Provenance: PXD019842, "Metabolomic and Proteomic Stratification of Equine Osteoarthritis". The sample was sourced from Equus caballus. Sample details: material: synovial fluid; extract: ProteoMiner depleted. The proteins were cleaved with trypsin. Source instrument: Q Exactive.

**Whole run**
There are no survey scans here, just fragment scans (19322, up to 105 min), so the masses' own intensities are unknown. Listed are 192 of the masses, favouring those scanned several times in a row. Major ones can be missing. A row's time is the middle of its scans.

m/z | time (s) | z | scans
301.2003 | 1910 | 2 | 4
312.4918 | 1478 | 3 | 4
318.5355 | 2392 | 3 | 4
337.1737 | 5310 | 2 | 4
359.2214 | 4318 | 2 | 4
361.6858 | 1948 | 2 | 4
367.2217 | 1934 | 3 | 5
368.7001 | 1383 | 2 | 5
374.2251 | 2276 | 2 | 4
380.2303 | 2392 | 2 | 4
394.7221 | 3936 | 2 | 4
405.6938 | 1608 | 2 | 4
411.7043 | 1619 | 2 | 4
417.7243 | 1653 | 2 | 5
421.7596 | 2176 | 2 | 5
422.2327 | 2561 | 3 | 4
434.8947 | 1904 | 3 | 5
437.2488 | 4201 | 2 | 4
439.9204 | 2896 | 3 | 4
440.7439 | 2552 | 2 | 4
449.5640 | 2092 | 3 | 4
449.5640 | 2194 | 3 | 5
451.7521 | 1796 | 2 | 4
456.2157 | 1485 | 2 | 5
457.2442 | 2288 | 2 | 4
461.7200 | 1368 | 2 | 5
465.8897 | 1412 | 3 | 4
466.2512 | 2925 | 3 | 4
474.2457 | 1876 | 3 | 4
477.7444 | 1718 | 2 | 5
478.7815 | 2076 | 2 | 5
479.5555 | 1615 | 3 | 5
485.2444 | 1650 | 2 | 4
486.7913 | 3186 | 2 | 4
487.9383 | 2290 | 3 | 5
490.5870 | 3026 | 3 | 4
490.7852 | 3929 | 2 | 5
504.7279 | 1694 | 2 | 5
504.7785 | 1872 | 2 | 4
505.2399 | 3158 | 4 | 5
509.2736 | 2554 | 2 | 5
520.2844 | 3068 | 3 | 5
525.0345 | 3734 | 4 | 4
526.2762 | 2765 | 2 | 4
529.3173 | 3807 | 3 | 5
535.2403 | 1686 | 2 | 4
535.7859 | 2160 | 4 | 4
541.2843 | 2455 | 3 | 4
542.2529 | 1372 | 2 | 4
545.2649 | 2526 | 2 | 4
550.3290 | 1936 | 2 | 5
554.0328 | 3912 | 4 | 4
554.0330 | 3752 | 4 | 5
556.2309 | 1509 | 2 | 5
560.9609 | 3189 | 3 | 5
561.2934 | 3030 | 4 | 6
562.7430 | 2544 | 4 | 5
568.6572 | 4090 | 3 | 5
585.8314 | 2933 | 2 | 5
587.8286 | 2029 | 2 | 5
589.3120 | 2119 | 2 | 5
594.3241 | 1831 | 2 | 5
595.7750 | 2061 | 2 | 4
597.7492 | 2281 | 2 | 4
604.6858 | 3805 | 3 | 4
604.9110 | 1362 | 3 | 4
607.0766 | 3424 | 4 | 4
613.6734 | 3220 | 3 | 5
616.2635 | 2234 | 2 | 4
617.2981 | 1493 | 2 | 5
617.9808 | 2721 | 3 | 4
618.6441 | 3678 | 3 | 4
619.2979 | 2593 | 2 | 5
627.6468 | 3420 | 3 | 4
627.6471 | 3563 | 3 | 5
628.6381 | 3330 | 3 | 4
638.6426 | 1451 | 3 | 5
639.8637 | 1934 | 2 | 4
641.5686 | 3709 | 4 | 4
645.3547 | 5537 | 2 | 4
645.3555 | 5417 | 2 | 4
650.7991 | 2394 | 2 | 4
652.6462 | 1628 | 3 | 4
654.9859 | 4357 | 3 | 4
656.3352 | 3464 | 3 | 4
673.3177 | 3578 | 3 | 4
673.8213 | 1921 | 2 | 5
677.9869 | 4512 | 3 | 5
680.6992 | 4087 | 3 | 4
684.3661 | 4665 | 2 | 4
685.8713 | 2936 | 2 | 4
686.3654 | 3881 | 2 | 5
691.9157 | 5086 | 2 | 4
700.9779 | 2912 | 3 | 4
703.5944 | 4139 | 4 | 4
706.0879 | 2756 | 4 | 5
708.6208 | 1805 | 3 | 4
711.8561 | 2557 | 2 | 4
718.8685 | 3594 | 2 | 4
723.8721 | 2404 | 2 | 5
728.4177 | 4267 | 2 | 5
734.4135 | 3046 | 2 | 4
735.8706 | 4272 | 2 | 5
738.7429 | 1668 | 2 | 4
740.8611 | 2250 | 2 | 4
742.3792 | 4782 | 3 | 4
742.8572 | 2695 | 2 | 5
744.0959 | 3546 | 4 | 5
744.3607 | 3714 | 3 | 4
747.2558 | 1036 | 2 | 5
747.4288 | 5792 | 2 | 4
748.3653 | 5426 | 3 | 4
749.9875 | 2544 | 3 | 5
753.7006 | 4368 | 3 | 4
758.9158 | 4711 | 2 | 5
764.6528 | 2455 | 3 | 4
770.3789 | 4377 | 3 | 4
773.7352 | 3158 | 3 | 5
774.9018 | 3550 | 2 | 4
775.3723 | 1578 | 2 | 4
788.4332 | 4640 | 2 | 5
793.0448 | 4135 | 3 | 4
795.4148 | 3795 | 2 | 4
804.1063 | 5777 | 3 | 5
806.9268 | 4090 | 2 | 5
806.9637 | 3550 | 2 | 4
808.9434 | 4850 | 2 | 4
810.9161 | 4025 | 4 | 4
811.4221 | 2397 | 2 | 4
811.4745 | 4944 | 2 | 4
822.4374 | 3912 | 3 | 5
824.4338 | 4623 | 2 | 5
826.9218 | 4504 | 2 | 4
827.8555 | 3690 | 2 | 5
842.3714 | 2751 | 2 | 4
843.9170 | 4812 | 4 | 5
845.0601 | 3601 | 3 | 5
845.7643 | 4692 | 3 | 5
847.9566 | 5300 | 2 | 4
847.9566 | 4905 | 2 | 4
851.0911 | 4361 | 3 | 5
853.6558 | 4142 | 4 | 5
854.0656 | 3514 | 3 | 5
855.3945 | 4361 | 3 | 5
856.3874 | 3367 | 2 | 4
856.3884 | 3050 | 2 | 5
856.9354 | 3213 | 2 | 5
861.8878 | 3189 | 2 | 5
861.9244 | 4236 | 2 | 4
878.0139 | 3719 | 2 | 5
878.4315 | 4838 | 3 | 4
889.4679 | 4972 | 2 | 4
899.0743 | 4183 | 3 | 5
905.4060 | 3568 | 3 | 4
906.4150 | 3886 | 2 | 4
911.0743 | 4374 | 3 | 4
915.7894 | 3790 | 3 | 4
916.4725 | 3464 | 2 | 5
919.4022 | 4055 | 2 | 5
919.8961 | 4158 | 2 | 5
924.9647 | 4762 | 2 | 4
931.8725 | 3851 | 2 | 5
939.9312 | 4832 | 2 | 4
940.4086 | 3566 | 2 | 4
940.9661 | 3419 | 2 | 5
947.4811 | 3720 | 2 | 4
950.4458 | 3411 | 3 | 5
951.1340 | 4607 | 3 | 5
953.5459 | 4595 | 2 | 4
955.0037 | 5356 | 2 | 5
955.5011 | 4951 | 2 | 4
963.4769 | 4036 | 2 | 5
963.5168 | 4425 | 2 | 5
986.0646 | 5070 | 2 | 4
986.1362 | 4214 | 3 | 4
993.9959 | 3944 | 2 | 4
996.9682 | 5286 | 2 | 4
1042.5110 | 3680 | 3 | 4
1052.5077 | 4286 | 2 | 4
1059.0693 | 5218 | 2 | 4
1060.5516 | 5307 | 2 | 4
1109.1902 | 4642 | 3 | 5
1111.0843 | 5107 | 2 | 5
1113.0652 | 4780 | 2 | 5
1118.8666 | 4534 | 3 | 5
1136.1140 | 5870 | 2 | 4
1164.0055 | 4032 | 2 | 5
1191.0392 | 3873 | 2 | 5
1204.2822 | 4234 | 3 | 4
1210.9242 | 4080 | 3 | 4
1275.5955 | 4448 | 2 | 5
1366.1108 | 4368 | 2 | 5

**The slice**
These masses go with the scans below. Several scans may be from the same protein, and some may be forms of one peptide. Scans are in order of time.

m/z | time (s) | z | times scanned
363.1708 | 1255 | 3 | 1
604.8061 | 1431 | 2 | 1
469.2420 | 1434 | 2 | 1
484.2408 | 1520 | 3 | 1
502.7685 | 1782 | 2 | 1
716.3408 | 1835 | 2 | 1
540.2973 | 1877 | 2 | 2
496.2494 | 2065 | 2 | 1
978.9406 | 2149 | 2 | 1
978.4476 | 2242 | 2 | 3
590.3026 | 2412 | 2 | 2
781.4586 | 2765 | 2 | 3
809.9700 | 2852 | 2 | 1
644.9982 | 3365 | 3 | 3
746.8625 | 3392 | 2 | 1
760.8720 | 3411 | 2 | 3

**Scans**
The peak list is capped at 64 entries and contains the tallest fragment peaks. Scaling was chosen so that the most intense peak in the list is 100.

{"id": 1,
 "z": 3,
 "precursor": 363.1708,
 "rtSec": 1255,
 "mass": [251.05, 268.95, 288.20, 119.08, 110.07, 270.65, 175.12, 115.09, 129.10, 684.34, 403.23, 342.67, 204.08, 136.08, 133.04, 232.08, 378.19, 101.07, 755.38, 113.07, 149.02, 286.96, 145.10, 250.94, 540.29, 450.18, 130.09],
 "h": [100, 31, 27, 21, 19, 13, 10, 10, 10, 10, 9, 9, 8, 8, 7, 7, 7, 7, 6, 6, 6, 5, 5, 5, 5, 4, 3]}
Fragment ions: 175.12 [y1 +R] | 288.20 [y2 +L] | 403.23 [y3 +D] | 540.29 [y4 +H] | 270.65 [y4(2+)] | 684.34 [y6 +GS] | 342.67 [y6(2+)] | 755.38 [y7 +A] | 378.19 [y7(2+)] | 110.07 [H immonium] | 133.04 [C(cam) immonium]
Peptide: TC[+57.0215]AAGSHDLR
Estimated probability: 99%
From: Multiple inositol polyphosphate phosphatase 1 (MINPP1, A0A9L0TIY7)

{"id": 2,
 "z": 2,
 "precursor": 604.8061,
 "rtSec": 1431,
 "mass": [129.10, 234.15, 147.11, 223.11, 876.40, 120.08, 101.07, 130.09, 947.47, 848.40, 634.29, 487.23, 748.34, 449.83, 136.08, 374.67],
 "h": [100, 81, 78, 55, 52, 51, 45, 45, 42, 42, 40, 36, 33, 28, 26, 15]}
Fragment ions: 147.11 [y1 +K] | 234.15 [y2 +S] | 487.23 [b4] | 634.29 [b5 +F] | 748.34 [b6 +N] | 374.67 [b6(2+)] | 876.40 [b7 +Q] | 129.10 [y1-H2O] | 130.09 [y1-NH3] | 848.40 [a7] | 101.07 [Q immonium] | 120.08 [F immonium]
Peptide: RDNTFNQVSK
Estimated probability: 99%
From: Fibrinogen alpha chain (FGA, A0A3Q2HTG2)

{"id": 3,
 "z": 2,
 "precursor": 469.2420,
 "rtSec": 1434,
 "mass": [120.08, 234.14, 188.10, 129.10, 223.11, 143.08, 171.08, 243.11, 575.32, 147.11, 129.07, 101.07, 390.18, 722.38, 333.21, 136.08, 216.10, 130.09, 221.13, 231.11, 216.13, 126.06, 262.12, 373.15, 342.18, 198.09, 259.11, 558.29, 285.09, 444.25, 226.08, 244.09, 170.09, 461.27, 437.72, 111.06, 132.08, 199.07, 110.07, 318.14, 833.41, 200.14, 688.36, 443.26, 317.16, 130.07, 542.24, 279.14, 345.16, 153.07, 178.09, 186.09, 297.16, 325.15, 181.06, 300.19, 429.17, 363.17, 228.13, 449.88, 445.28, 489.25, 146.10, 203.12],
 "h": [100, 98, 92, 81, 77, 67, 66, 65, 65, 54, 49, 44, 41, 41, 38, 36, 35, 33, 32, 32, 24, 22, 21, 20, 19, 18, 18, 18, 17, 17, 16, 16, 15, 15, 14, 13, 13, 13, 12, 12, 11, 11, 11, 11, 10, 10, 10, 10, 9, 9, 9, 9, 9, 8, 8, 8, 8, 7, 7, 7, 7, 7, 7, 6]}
Against scan 2, this peptide measures about 271.13 Da lighter. Shared peaks include that scan's y1 and y2. Shifted by that mass: scan 2's b4 to 216.10 (b2 here), b5 to 363.17 (b3 here).
Fragment ions: 147.11 [y1 +K] | 234.14 [y2 +S] | 333.21 [y3 +V] | 461.27 [y4 +Q] | 575.32 [y5 +N] | 722.38 [y6 +F] | 216.10 [b2 +NT] | 363.17 [b3 +F] | 129.10 [y1-H2O] | 130.09 [y1-NH3] | 216.13 [y2-H2O] | 443.26 [y4-H2O] | 444.25 [y4-NH3] | 558.29 [y5-NH3] | 198.09 [b2-H2O] | 199.07 [b2-NH3] | 345.16 [b3-H2O] | 188.10 [a2] | 200.14 [int. QV-CO] | 228.13 [int. QV] | 243.11 [int. NQ] | 262.12 [int. FN] | 342.18 [int. NQV] | 390.18 [int. FNQ] | 489.25 [int. FNQV] | 101.07 [Q immonium] | 120.08 [F immonium]
Peptide: NTFNQVSK
Estimated probability: 99%
From: Fibrinogen alpha chain (FGA, A0A3Q2HTG2)

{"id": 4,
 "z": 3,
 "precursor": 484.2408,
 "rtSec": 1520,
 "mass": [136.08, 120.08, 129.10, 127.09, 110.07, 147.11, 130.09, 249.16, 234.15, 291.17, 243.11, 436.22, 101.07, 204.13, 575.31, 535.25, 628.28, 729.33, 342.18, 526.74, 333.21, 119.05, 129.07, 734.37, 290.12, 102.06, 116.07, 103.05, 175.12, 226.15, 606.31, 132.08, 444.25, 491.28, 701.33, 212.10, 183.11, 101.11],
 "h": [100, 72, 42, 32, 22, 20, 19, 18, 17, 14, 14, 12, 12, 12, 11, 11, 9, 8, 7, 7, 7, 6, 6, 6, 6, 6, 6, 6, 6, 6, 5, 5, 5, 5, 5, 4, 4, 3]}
Against scan 2, this peptide measures about 242.10 Da heavier. The peaks in common include scan 2's y1 and y2. Shifted by that mass: scan 2's b4 to 729.33 (b7 here).
Fragment ions: 147.11 [y1 +K] | 234.15 [y2 +S] | 333.21 [y3 +V] | 575.31 [y5 +NQ] | 129.07 [b2 +AG] | 243.11 [b3 +N] | 628.28 [b6 +RDN] | 729.33 [b7 +T] | 129.10 [y1-H2O] | 130.09 [y1-NH3] | 444.25 [y4-NH3] | 101.07 [a2] | 701.33 [a7] | 342.18 [int. NQV] | 101.11 [K immonium] | 120.08 [F immonium]
Peptide: AGNRDNTFNQVSK
Estimated probability: 99%
From: Fibrinogen alpha chain (FGA, A0A3Q2HTG2)

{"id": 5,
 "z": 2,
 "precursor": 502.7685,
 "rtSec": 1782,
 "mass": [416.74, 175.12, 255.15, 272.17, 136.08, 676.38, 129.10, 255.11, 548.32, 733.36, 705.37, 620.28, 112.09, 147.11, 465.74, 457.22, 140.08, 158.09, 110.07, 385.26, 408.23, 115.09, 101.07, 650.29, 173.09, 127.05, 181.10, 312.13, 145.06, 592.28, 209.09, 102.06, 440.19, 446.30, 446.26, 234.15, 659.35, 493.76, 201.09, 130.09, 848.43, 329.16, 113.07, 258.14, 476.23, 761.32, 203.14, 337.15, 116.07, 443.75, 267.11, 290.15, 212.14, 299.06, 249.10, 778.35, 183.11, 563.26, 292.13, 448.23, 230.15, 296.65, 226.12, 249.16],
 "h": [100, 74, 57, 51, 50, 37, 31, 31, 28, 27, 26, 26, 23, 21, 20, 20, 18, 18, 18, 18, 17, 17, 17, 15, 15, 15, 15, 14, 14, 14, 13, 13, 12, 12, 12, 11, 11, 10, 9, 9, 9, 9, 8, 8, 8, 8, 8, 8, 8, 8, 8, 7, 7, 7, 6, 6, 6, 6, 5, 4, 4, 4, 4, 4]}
Fragment ions: 175.12 [y1 +R] | 272.17 [y2 +P] | 385.26 [y3 +L] | 548.32 [y4 +Y] | 676.38 [y5 +Q] | 416.74 [y6(2+) +R] | 329.16 [b2 +[+57.0215]-DR] | 457.22 [b3 +Q] | 620.28 [b4 +Y] | 733.36 [b5 +L] | 158.09 [y1-NH3] | 255.15 [y2-NH3] | 659.35 [y5-NH3] | 408.23 [y6-NH3(2+)] | 312.13 [b2-NH3] | 440.19 [b3-NH3] | 145.06 [a1] | 592.28 [a4] | 705.37 [a5] | 493.76 [p-H2O(2+)] | 292.13 [int. QY] | 448.23 [int. RQY] | 101.07 [Q immonium] | 112.09 [R-NH3 immonium] | 136.08 [Y immonium]
Peptide: [+57.0215]-DRQYLPR
Estimated probability: 85%
From: Fibrinogen alpha chain (FGA, A0A3Q2HTG2)

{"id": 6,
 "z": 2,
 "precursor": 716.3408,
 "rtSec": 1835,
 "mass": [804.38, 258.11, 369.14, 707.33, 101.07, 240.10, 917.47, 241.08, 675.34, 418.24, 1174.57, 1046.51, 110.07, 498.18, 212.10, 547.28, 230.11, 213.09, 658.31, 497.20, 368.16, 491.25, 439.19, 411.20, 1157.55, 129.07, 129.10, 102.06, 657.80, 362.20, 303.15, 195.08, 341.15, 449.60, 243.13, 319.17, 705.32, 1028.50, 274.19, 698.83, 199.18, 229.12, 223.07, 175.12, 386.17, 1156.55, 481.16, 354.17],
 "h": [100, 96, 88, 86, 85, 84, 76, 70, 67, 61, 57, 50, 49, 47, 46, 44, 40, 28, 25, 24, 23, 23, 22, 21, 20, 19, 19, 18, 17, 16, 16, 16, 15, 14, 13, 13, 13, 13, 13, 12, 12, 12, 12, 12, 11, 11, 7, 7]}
Fragment ions: 274.19 [y2 +RV] | 418.24 [y4 +GS] | 547.28 [y5 +E] | 675.34 [y6 +Q] | 804.38 [y7 +E] | 917.47 [y8 +L] | 1046.51 [y9 +E] | 1174.57 [y10 +Q] | 258.11 [b2 +QE] | 386.17 [b3 +Q] | 657.80 [b11(2+)] | 1028.50 [y9-H2O] | 1156.55 [y10-H2O] | 1157.55 [y10-NH3] | 240.10 [b2-H2O] | 241.08 [b2-NH3] | 368.16 [b3-H2O] | 369.14 [b3-NH3] | 497.20 [b4-H2O] | 498.18 [b4-NH3] | 101.07 [a1] | 230.11 [a2] | 707.33 [p-H2O(2+)] | 243.13 [int. EL] | 102.06 [E immonium] | 658.31 [b11(2+) M+1]
Peptide: QEQELEQEGSRV
Estimated probability: 99%
From: Uncharacterized protein (LOC100064703, F6RP73)

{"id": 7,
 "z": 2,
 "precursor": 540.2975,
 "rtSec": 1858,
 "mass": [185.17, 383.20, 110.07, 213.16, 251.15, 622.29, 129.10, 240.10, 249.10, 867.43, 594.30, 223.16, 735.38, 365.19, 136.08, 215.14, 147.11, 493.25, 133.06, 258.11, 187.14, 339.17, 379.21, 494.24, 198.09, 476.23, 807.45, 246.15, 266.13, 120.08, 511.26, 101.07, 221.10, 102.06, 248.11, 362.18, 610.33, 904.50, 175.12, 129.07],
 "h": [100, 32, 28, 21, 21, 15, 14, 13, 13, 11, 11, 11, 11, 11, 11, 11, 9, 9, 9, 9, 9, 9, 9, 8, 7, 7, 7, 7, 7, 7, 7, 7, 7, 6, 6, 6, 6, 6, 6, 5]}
Fragment ions: 133.06 [y1 +N] | 246.15 [y2 +I] | 383.20 [y3 +H] | 511.26 [y4 +Q] | 610.33 [y5 +V] | 867.43 [y7 +EQ] | 213.16 [b2 +VI] | 365.19 [y3-H2O] | 493.25 [y4-H2O] | 494.24 [y4-NH3] | 185.17 [a2] | 223.16 [int. HI-CO] | 240.10 [int. EQ-H2O] | 251.15 [int. HI] | 258.11 [int. EQ] | 266.13 [int. QH] | 379.21 [int. QHI] | 101.07 [Q immonium] | 102.06 [E immonium] | 110.07 [H immonium]
Peptide: VIEQVQHIN
Estimated probability: 99%
From: Fibrinogen alpha chain (FGA, A0A3Q2HTG2)

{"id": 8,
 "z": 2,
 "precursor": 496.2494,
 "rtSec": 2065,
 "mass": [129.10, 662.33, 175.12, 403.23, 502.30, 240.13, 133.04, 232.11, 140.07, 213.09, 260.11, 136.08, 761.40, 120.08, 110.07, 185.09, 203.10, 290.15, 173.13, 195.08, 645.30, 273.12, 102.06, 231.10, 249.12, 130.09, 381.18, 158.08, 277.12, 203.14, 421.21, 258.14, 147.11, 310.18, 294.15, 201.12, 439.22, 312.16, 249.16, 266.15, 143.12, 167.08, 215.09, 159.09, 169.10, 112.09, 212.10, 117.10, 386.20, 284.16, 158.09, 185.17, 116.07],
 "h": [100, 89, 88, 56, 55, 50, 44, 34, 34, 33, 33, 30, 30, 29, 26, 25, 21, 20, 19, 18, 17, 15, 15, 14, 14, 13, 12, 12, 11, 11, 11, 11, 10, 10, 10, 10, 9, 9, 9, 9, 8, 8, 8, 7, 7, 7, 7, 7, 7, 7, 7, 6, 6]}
Fragment ions: 175.12 [y1 +R] | 290.15 [y2 +D] | 403.23 [y3 +L] | 502.30 [y4 +V] | 662.33 [y5 +C[+57.0215]] | 761.40 [y6 +V] | 231.10 [b2 +ET] | 158.09 [y1-NH3] | 273.12 [y2-NH3] | 386.20 [y3-NH3] | 645.30 [y5-NH3] | 213.09 [b2-H2O] | 312.16 [b3-H2O] | 102.06 [a1] | 203.10 [a2] | 173.13 [int. TV-CO] | 201.12 [int. TV] | 232.11 [int. VC[+57.0215]-CO] | 260.11 [int. VC[+57.0215]] | 112.09 [R-NH3 immonium] | 133.04 [C(cam) immonium]
Peptide: ETVC[+57.0215]VLDR
Estimated probability: 99%
From: Uncharacterized protein (LOC100064703, F6RP73)

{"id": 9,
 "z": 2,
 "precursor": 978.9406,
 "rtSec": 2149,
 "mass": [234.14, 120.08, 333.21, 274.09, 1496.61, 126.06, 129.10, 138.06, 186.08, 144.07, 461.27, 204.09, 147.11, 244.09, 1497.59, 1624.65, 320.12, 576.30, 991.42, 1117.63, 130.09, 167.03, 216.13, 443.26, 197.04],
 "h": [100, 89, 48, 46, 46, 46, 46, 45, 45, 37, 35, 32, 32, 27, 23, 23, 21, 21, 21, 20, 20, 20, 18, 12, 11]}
Relative to scan 4, this peptide measures about 506.17 Da heavier. Shared peaks include scan 4's y1, y2 and y3.
Fragment ions: 147.11 [y1 +K] | 234.14 [y2 +S] | 333.21 [y3 +V] | 461.27 [y4 +Q] | 576.30 [y5 +N[+0.9840]] | 320.12 [b3 +GDF] | 1496.61 [b14] | 129.10 [y1-H2O] | 130.09 [y1-NH3] | 216.13 [y2-H2O] | 443.26 [y4-H2O] | 244.09 [int. N[+0.9840]Q] | 120.08 [F immonium]
Peptide: GDFADAGNRDNTFN[+0.9840]QVSK
Estimated probability: 90%
From: Fibrinogen alpha chain (FGA, A0A3Q2HTG2)

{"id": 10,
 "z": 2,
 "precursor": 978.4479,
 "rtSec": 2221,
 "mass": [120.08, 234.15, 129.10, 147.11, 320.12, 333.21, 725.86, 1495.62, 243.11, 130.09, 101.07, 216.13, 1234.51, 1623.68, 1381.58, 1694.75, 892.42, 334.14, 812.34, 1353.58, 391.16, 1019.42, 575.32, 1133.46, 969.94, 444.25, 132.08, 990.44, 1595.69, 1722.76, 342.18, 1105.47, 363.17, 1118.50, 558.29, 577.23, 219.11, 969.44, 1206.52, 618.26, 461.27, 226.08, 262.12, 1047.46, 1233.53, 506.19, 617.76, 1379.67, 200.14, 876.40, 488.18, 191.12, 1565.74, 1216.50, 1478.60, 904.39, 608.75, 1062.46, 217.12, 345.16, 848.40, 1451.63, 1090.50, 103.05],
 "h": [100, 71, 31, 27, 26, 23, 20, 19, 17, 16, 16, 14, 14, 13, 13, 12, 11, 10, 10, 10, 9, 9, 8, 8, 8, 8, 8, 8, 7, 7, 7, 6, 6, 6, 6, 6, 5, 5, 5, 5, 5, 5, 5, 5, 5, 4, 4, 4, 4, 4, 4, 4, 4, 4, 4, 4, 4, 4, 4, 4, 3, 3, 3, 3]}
Compared with scan 9, the neutral mass is about 0.99 Da lighter. Recurring here: that scan's b3, y1, y2, y3 and y4. Moved by the same mass: that scan's b14 to 1495.62, y5 to 575.32.
Fragment ions: 147.11 [y1 +K] | 234.15 [y2 +S] | 333.21 [y3 +V] | 461.27 [y4 +Q] | 575.32 [y5 +N] | 1379.67 [y12] | 725.86 [y13(2+) +A] | 1565.74 [y14 +D] | 892.42 [y16(2+) +FA] | 320.12 [b3 +GDF] | 391.16 [b4 +A] | 506.19 [b5 +D] | 577.23 [b6 +A] | 904.39 [b9 +GNR] | 1019.42 [b10 +D] | 1133.46 [b11 +N] | 1234.51 [b12 +T] | 617.76 [b12(2+)] | 1381.58 [b13 +F] | 1495.62 [b14 +N] | 1623.68 [b15 +Q] | 812.34 [b15(2+)] | 1722.76 [b16 +V] | 129.10 [y1-H2O] | 130.09 [y1-NH3] | 216.13 [y2-H2O] | 217.12 [y2-NH3] | 444.25 [y4-NH3] | 558.29 [y5-NH3] | 488.18 [b5-H2O] | 1216.50 [b12-H2O] | 608.75 [b12-H2O(2+)] | 1478.60 [b14-NH3] | 363.17 [a4] | 876.40 [a9] | 1105.47 [a11] | 1206.52 [a12] | 1353.58 [a13] | 1595.69 [a15] | 1694.75 [a16] | 969.44 [p-H2O(2+)] | 969.94 [p-NH3(2+)] | 191.12 [int. FA-CO] | 219.11 [int. FA] | 243.11 [int. NQ] | 262.12 [int. FN] | 334.14 [int. DFA] | 342.18 [int. NQV] | 101.07 [Q immonium] | 120.08 [F immonium] | 618.26 [b12(2+) M+1]
Peptide: GDFADAGNRDNTFNQVSK
Estimated probability: 99%
From: Fibrinogen alpha chain (FGA, A0A3Q2HTG2)

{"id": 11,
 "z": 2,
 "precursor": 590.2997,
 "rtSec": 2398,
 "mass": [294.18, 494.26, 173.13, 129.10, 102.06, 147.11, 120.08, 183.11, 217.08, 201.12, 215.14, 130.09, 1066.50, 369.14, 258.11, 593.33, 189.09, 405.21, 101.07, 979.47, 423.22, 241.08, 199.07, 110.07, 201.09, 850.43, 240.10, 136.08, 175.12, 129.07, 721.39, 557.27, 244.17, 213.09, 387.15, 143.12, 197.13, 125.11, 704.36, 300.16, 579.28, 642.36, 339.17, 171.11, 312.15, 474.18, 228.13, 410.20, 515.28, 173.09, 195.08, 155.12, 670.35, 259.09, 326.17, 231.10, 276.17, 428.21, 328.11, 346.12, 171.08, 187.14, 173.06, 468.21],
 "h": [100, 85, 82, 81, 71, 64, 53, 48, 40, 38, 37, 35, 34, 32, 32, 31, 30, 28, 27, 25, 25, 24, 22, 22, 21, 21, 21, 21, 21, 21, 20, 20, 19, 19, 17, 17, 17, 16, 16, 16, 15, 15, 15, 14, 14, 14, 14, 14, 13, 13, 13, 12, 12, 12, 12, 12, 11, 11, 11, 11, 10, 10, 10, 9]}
Fragment ions: 147.11 [y1 +K] | 294.18 [y2 +F] | 423.22 [y3 +E] | 494.26 [y4 +A] | 593.33 [y5 +V] | 721.39 [y6 +Q] | 850.43 [y7 +E] | 979.47 [y8 +E] | 1066.50 [y9 +S] | 201.12 [b2 +LS] | 129.10 [y1-H2O] | 130.09 [y1-NH3] | 276.17 [y2-H2O] | 405.21 [y3-H2O] | 704.36 [y6-NH3] | 183.11 [b2-H2O] | 312.15 [b3-H2O] | 173.13 [a2] | 143.12 [int. VA-CO] | 171.11 [int. VA] | 173.09 [int. AE-CO] | 189.09 [int. SE-CO] | 199.07 [int. SE-H2O] | 201.09 [int. AE] | 217.08 [int. SE] | 228.13 [int. QV] | 231.10 [int. EE-CO] | 240.10 [int. EQ-H2O] | 241.08 [int. EE-H2O] | 258.11 [int. EQ] | 259.09 [int. EE] | 300.16 [int. VAE] | 328.11 [int. SEE-H2O] | 346.12 [int. SEE] | 369.14 [int. EEQ-H2O] | 387.15 [int. EEQ] | 428.21 [int. EQVA] | 474.18 [int. SEEQ] | 101.07 [Q immonium] | 102.06 [E immonium] | 120.08 [F immonium]
Peptide: LSEEQVAEFK
Estimated probability: 99%
From: Calmodulin like 5 (CALML5, A0A9L0RU14)

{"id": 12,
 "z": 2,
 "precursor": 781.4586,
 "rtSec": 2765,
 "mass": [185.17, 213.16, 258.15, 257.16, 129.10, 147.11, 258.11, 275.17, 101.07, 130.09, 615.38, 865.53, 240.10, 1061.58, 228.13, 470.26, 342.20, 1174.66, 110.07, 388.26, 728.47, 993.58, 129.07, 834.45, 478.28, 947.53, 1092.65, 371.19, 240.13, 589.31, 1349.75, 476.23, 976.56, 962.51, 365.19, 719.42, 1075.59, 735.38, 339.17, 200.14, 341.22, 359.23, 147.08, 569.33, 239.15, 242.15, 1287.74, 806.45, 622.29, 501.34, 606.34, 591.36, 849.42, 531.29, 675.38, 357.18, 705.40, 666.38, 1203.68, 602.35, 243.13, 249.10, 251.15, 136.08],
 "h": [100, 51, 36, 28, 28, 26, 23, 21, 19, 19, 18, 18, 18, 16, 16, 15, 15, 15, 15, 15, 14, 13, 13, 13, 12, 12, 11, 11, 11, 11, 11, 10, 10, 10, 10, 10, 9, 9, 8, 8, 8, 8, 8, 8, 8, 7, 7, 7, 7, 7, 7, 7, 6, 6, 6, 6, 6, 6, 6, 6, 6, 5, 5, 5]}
Compared with scan 7, this peptide measures about 482.32 Da heavier. The peaks in common include scan 7's b2. Moved by the same mass: that scan's y1 to 615.38 (y5 here), y2 to 728.47 (y6 here), y3 to 865.53 (y7 here), y4 to 993.58 (y8 here), y5 to 1092.65 (y9 here).
Fragment ions: 147.11 [y1 +K] | 275.17 [y2 +Q] | 388.26 [y3 +L] | 501.34 [y4 +L] | 615.38 [y5 +N] | 728.47 [y6 +I] | 865.53 [y7 +H] | 993.58 [y8 +Q] | 1092.65 [y9 +V] | 1349.75 [y11 +EQ] | 675.38 [y11(2+)] | 213.16 [b2 +VI] | 342.20 [b3 +E] | 470.26 [b4 +Q] | 569.33 [b5 +V] | 834.45 [b7 +QH] | 947.53 [b8 +I] | 1061.58 [b9 +N] | 531.29 [b9(2+)] | 1174.66 [b10 +L] | 1287.74 [b11 +L] | 129.10 [y1-H2O] | 130.09 [y1-NH3] | 257.16 [y2-H2O] | 258.15 [y2-NH3] | 976.56 [y8-NH3] | 1203.68 [y10-NH3] | 602.35 [y10-NH3(2+)] | 666.38 [y11-H2O(2+)] | 185.17 [a2] | 806.45 [a7] | 200.14 [int. QV-CO] | 228.13 [int. QV] | 240.10 [int. EQ-H2O] | 242.15 [int. LQ] | 243.13 [int. IE] | 251.15 [int. HI] | 258.11 [int. EQ] | 339.17 [int. EQV-H2O] | 341.22 [int. INL] | 357.18 [int. EQV] | 365.19 [int. VQH] | 371.19 [int. IEQ] | 478.28 [int. VQHI] | 101.07 [Q immonium] | 110.07 [H immonium]
Peptide: VIEQVQHINLLQK
Estimated probability: 99%
From: Fibrinogen alpha chain (FGA, A0A3Q2HTG2)

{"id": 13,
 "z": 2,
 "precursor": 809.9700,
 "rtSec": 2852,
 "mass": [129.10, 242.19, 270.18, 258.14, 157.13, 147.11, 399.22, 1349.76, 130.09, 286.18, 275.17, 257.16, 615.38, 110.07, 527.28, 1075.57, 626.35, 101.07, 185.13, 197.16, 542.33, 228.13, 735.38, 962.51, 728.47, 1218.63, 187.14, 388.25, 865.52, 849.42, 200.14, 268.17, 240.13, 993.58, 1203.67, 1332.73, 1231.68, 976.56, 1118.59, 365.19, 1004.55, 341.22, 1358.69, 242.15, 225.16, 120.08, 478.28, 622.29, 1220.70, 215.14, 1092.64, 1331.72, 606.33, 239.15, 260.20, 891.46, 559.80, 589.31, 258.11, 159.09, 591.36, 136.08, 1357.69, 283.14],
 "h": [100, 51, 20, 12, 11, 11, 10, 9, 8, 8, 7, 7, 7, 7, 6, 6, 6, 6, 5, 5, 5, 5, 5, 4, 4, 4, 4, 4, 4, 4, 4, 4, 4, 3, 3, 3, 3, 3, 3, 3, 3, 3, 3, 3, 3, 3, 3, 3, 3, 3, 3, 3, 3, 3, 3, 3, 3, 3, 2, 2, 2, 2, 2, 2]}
Relative to scan 12, this peptide measures about 57.02 Da heavier. Recurring here: that scan's y2, y3, y5, y6, y7, y8, y9 and y11. Moved by the same mass: scan 12's b2 to 270.18, b3 to 399.22, b4 to 527.28, b5 to 626.35, b7 to 891.46.
Fragment ions: 147.11 [y1 +K] | 275.17 [y2 +Q] | 388.25 [y3 +L] | 615.38 [y5 +NL] | 728.47 [y6 +I] | 865.52 [y7 +H] | 993.58 [y8 +Q] | 1092.64 [y9 +V] | 1220.70 [y10 +Q] | 1349.76 [y11 +E] | 270.18 [b2 +[+57.0215]-VI] | 399.22 [b3 +E] | 527.28 [b4 +Q] | 626.35 [b5 +V] | 891.46 [b7 +QH] | 1004.55 [b8 +I] | 1118.59 [b9 +N] | 559.80 [b9(2+)] | 1231.68 [b10 +L] | 130.09 [y1-NH3] | 257.16 [y2-H2O] | 258.14 [y2-NH3] | 976.56 [y8-NH3] | 1203.67 [y10-NH3] | 1332.73 [y11-NH3] | 129.10 [a1] | 242.19 [a2] | 200.14 [int. QV-CO] | 228.13 [int. QV] | 242.15 [int. LQ] | 258.11 [int. EQ] | 341.22 [int. INL] | 365.19 [int. VQH] | 478.28 [int. VQHI] | 101.07 [Q immonium] | 110.07 [H immonium]
Peptide: [+57.0215]-VIEQVQHINLLQK
Estimated probability: 70%
From: Fibrinogen alpha chain (FGA, A0A3Q2HTG2), if the peptide is right

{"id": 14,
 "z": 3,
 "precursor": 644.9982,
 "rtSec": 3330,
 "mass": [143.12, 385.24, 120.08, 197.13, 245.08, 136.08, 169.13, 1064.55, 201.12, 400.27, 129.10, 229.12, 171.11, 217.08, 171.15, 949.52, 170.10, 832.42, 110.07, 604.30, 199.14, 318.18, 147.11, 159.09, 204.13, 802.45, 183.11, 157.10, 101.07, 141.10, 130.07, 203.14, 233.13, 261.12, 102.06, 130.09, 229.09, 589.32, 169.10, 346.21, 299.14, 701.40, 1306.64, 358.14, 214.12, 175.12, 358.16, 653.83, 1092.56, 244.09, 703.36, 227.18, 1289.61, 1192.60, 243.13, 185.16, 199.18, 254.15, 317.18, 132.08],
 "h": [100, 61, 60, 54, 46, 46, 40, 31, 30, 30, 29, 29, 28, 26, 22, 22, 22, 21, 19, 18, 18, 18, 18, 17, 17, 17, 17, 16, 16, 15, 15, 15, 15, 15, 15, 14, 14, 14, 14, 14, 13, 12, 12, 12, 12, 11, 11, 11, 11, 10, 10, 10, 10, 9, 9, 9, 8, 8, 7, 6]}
Fragment ions: nothing assigned
Peptide: no confident match

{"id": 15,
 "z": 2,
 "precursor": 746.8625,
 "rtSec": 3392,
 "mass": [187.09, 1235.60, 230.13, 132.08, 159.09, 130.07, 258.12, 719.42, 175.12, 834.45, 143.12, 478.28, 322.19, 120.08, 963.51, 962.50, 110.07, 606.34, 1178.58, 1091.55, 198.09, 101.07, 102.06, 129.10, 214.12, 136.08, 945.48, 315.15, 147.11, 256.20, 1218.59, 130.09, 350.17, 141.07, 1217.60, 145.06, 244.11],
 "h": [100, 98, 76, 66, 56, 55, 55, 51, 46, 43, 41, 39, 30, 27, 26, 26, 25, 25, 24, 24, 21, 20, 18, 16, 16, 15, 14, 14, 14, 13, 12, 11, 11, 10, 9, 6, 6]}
Fragment ions: 175.12 [y1 +R] | 322.19 [y2 +F] | 478.28 [y4 +GV] | 606.34 [y5 +Q] | 719.42 [y6 +L] | 834.45 [y7 +D] | 962.50 [y8 +Q] | 1091.55 [y9 +E] | 1178.58 [y10 +S] | 1235.60 [y11 +G] | 258.12 [b2 +AW] | 315.15 [b3 +G] | 945.48 [y8-NH3] | 1217.60 [y11-H2O] | 1218.59 [y11-NH3] | 230.13 [a2] | 145.06 [int. GS] | 244.11 [int. WG] | 101.07 [Q immonium] | 102.06 [E immonium] | 120.08 [F immonium] | 159.09 [W immonium] | 963.51 [y8 M+1]
Peptide: AWGSEQDLQGVFR
Estimated probability: 99%
From: Calmodulin like 5 (CALML5, A0A9L0RU14)

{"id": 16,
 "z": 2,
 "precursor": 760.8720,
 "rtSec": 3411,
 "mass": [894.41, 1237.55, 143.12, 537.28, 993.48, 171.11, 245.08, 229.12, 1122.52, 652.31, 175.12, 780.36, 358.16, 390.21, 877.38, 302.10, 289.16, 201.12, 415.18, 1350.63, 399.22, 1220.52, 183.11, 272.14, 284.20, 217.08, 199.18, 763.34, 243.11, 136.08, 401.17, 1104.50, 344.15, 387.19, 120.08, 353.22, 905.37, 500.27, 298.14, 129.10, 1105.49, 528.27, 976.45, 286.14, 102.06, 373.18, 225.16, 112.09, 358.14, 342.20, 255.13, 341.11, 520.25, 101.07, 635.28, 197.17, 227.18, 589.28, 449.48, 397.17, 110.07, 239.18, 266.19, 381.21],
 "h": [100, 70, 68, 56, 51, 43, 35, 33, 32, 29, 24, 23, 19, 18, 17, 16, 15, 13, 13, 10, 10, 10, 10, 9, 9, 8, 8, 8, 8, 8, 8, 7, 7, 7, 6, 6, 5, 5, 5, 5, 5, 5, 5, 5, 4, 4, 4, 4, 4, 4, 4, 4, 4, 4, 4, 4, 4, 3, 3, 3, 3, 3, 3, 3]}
Fragment ions: 175.12 [y1 +R] | 289.16 [y2 +N] | 390.21 [y3 +T] | 537.28 [y4 +F] | 652.31 [y5 +D] | 780.36 [y6 +Q] | 894.41 [y7 +N] | 993.48 [y8 +V] | 1122.52 [y9 +E] | 1237.55 [y10 +D] | 1350.63 [y11 +I] | 171.11 [b2 +GL] | 284.20 [b3 +I] | 399.22 [b4 +D] | 528.27 [b5 +E] | 272.14 [y2-NH3] | 373.18 [y3-NH3] | 520.25 [y4-NH3] | 635.28 [y5-NH3] | 763.34 [y6-NH3] | 877.38 [y7-NH3] | 976.45 [y8-NH3] | 1104.50 [y9-H2O] | 1105.49 [y9-NH3] | 1220.52 [y10-NH3] | 266.19 [b3-H2O] | 381.21 [b4-H2O] | 143.12 [a2] | 500.27 [a5] | 199.18 [int. LI-CO] | 201.12 [int. ID-CO] | 217.08 [int. DE-CO] | 227.18 [int. LI] | 229.12 [int. ID] | 243.11 [int. NQ] | 245.08 [int. DE] | 342.20 [int. LID] | 344.15 [int. DEV] | 358.14 [int. NQD] | 358.16 [int. IDE] | 101.07 [Q immonium] | 102.06 [E immonium] | 112.09 [R-NH3 immonium] | 120.08 [F immonium]
Peptide: GLIDEVNQDFTNR
Estimated probability: 99%
From: Fibrinogen alpha chain (FGA, A0A3Q2HTG2)

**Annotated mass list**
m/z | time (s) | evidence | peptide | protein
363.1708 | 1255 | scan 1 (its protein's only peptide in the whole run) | TC[+57.0215]AAGSHDLR | MINPP1 (rests on one peptide)
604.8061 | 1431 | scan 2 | RDNTFNQVSK | FGA
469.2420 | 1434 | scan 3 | NTFNQVSK | FGA
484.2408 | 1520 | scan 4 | AGNRDNTFNQVSK | FGA
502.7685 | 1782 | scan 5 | [+57.0215]-DRQYLPR | FGA
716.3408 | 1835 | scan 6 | QEQELEQEGSRV | Uncharacterized protein (F6RP73)
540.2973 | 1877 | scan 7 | VIEQVQHIN | FGA
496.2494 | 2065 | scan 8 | ETVC[+57.0215]VLDR | Uncharacterized protein (F6RP73)
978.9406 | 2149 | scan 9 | GDFADAGNRDNTFN[+0.9840]QVSK | FGA
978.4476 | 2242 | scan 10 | GDFADAGNRDNTFNQVSK | FGA
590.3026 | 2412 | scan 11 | LSEEQVAEFK | CALML5
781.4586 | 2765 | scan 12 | VIEQVQHINLLQK | FGA
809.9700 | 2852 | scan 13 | [+57.0215]-VIEQVQHINLLQK (uncertain) | FGA, if the peptide is right
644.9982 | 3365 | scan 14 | unknown | -
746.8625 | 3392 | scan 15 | AWGSEQDLQGVFR | CALML5
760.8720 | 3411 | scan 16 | GLIDEVNQDFTNR | FGA

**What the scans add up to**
- Scans 2, 3, 4, 5, 7, 9, 10, 12 and 16: 8 peptides of Fibrinogen alpha chain (FGA, A0A3Q2HTG2). These scans cover residues 69-81, 112-129, 142-154 and 214-220 of its 733 residues. Scan 13 may belong here too.
- Scans 6 and 8: 2 peptides of Uncharacterized protein (LOC100064703, F6RP73). These scans cover residues 73-80 and 121-132 of its 174 residues.
- Scans 11 and 15: 2 peptides of Calmodulin like 5 (CALML5, A0A9L0RU14). These scans cover residues 58-67 and 132-144 of its 202 residues.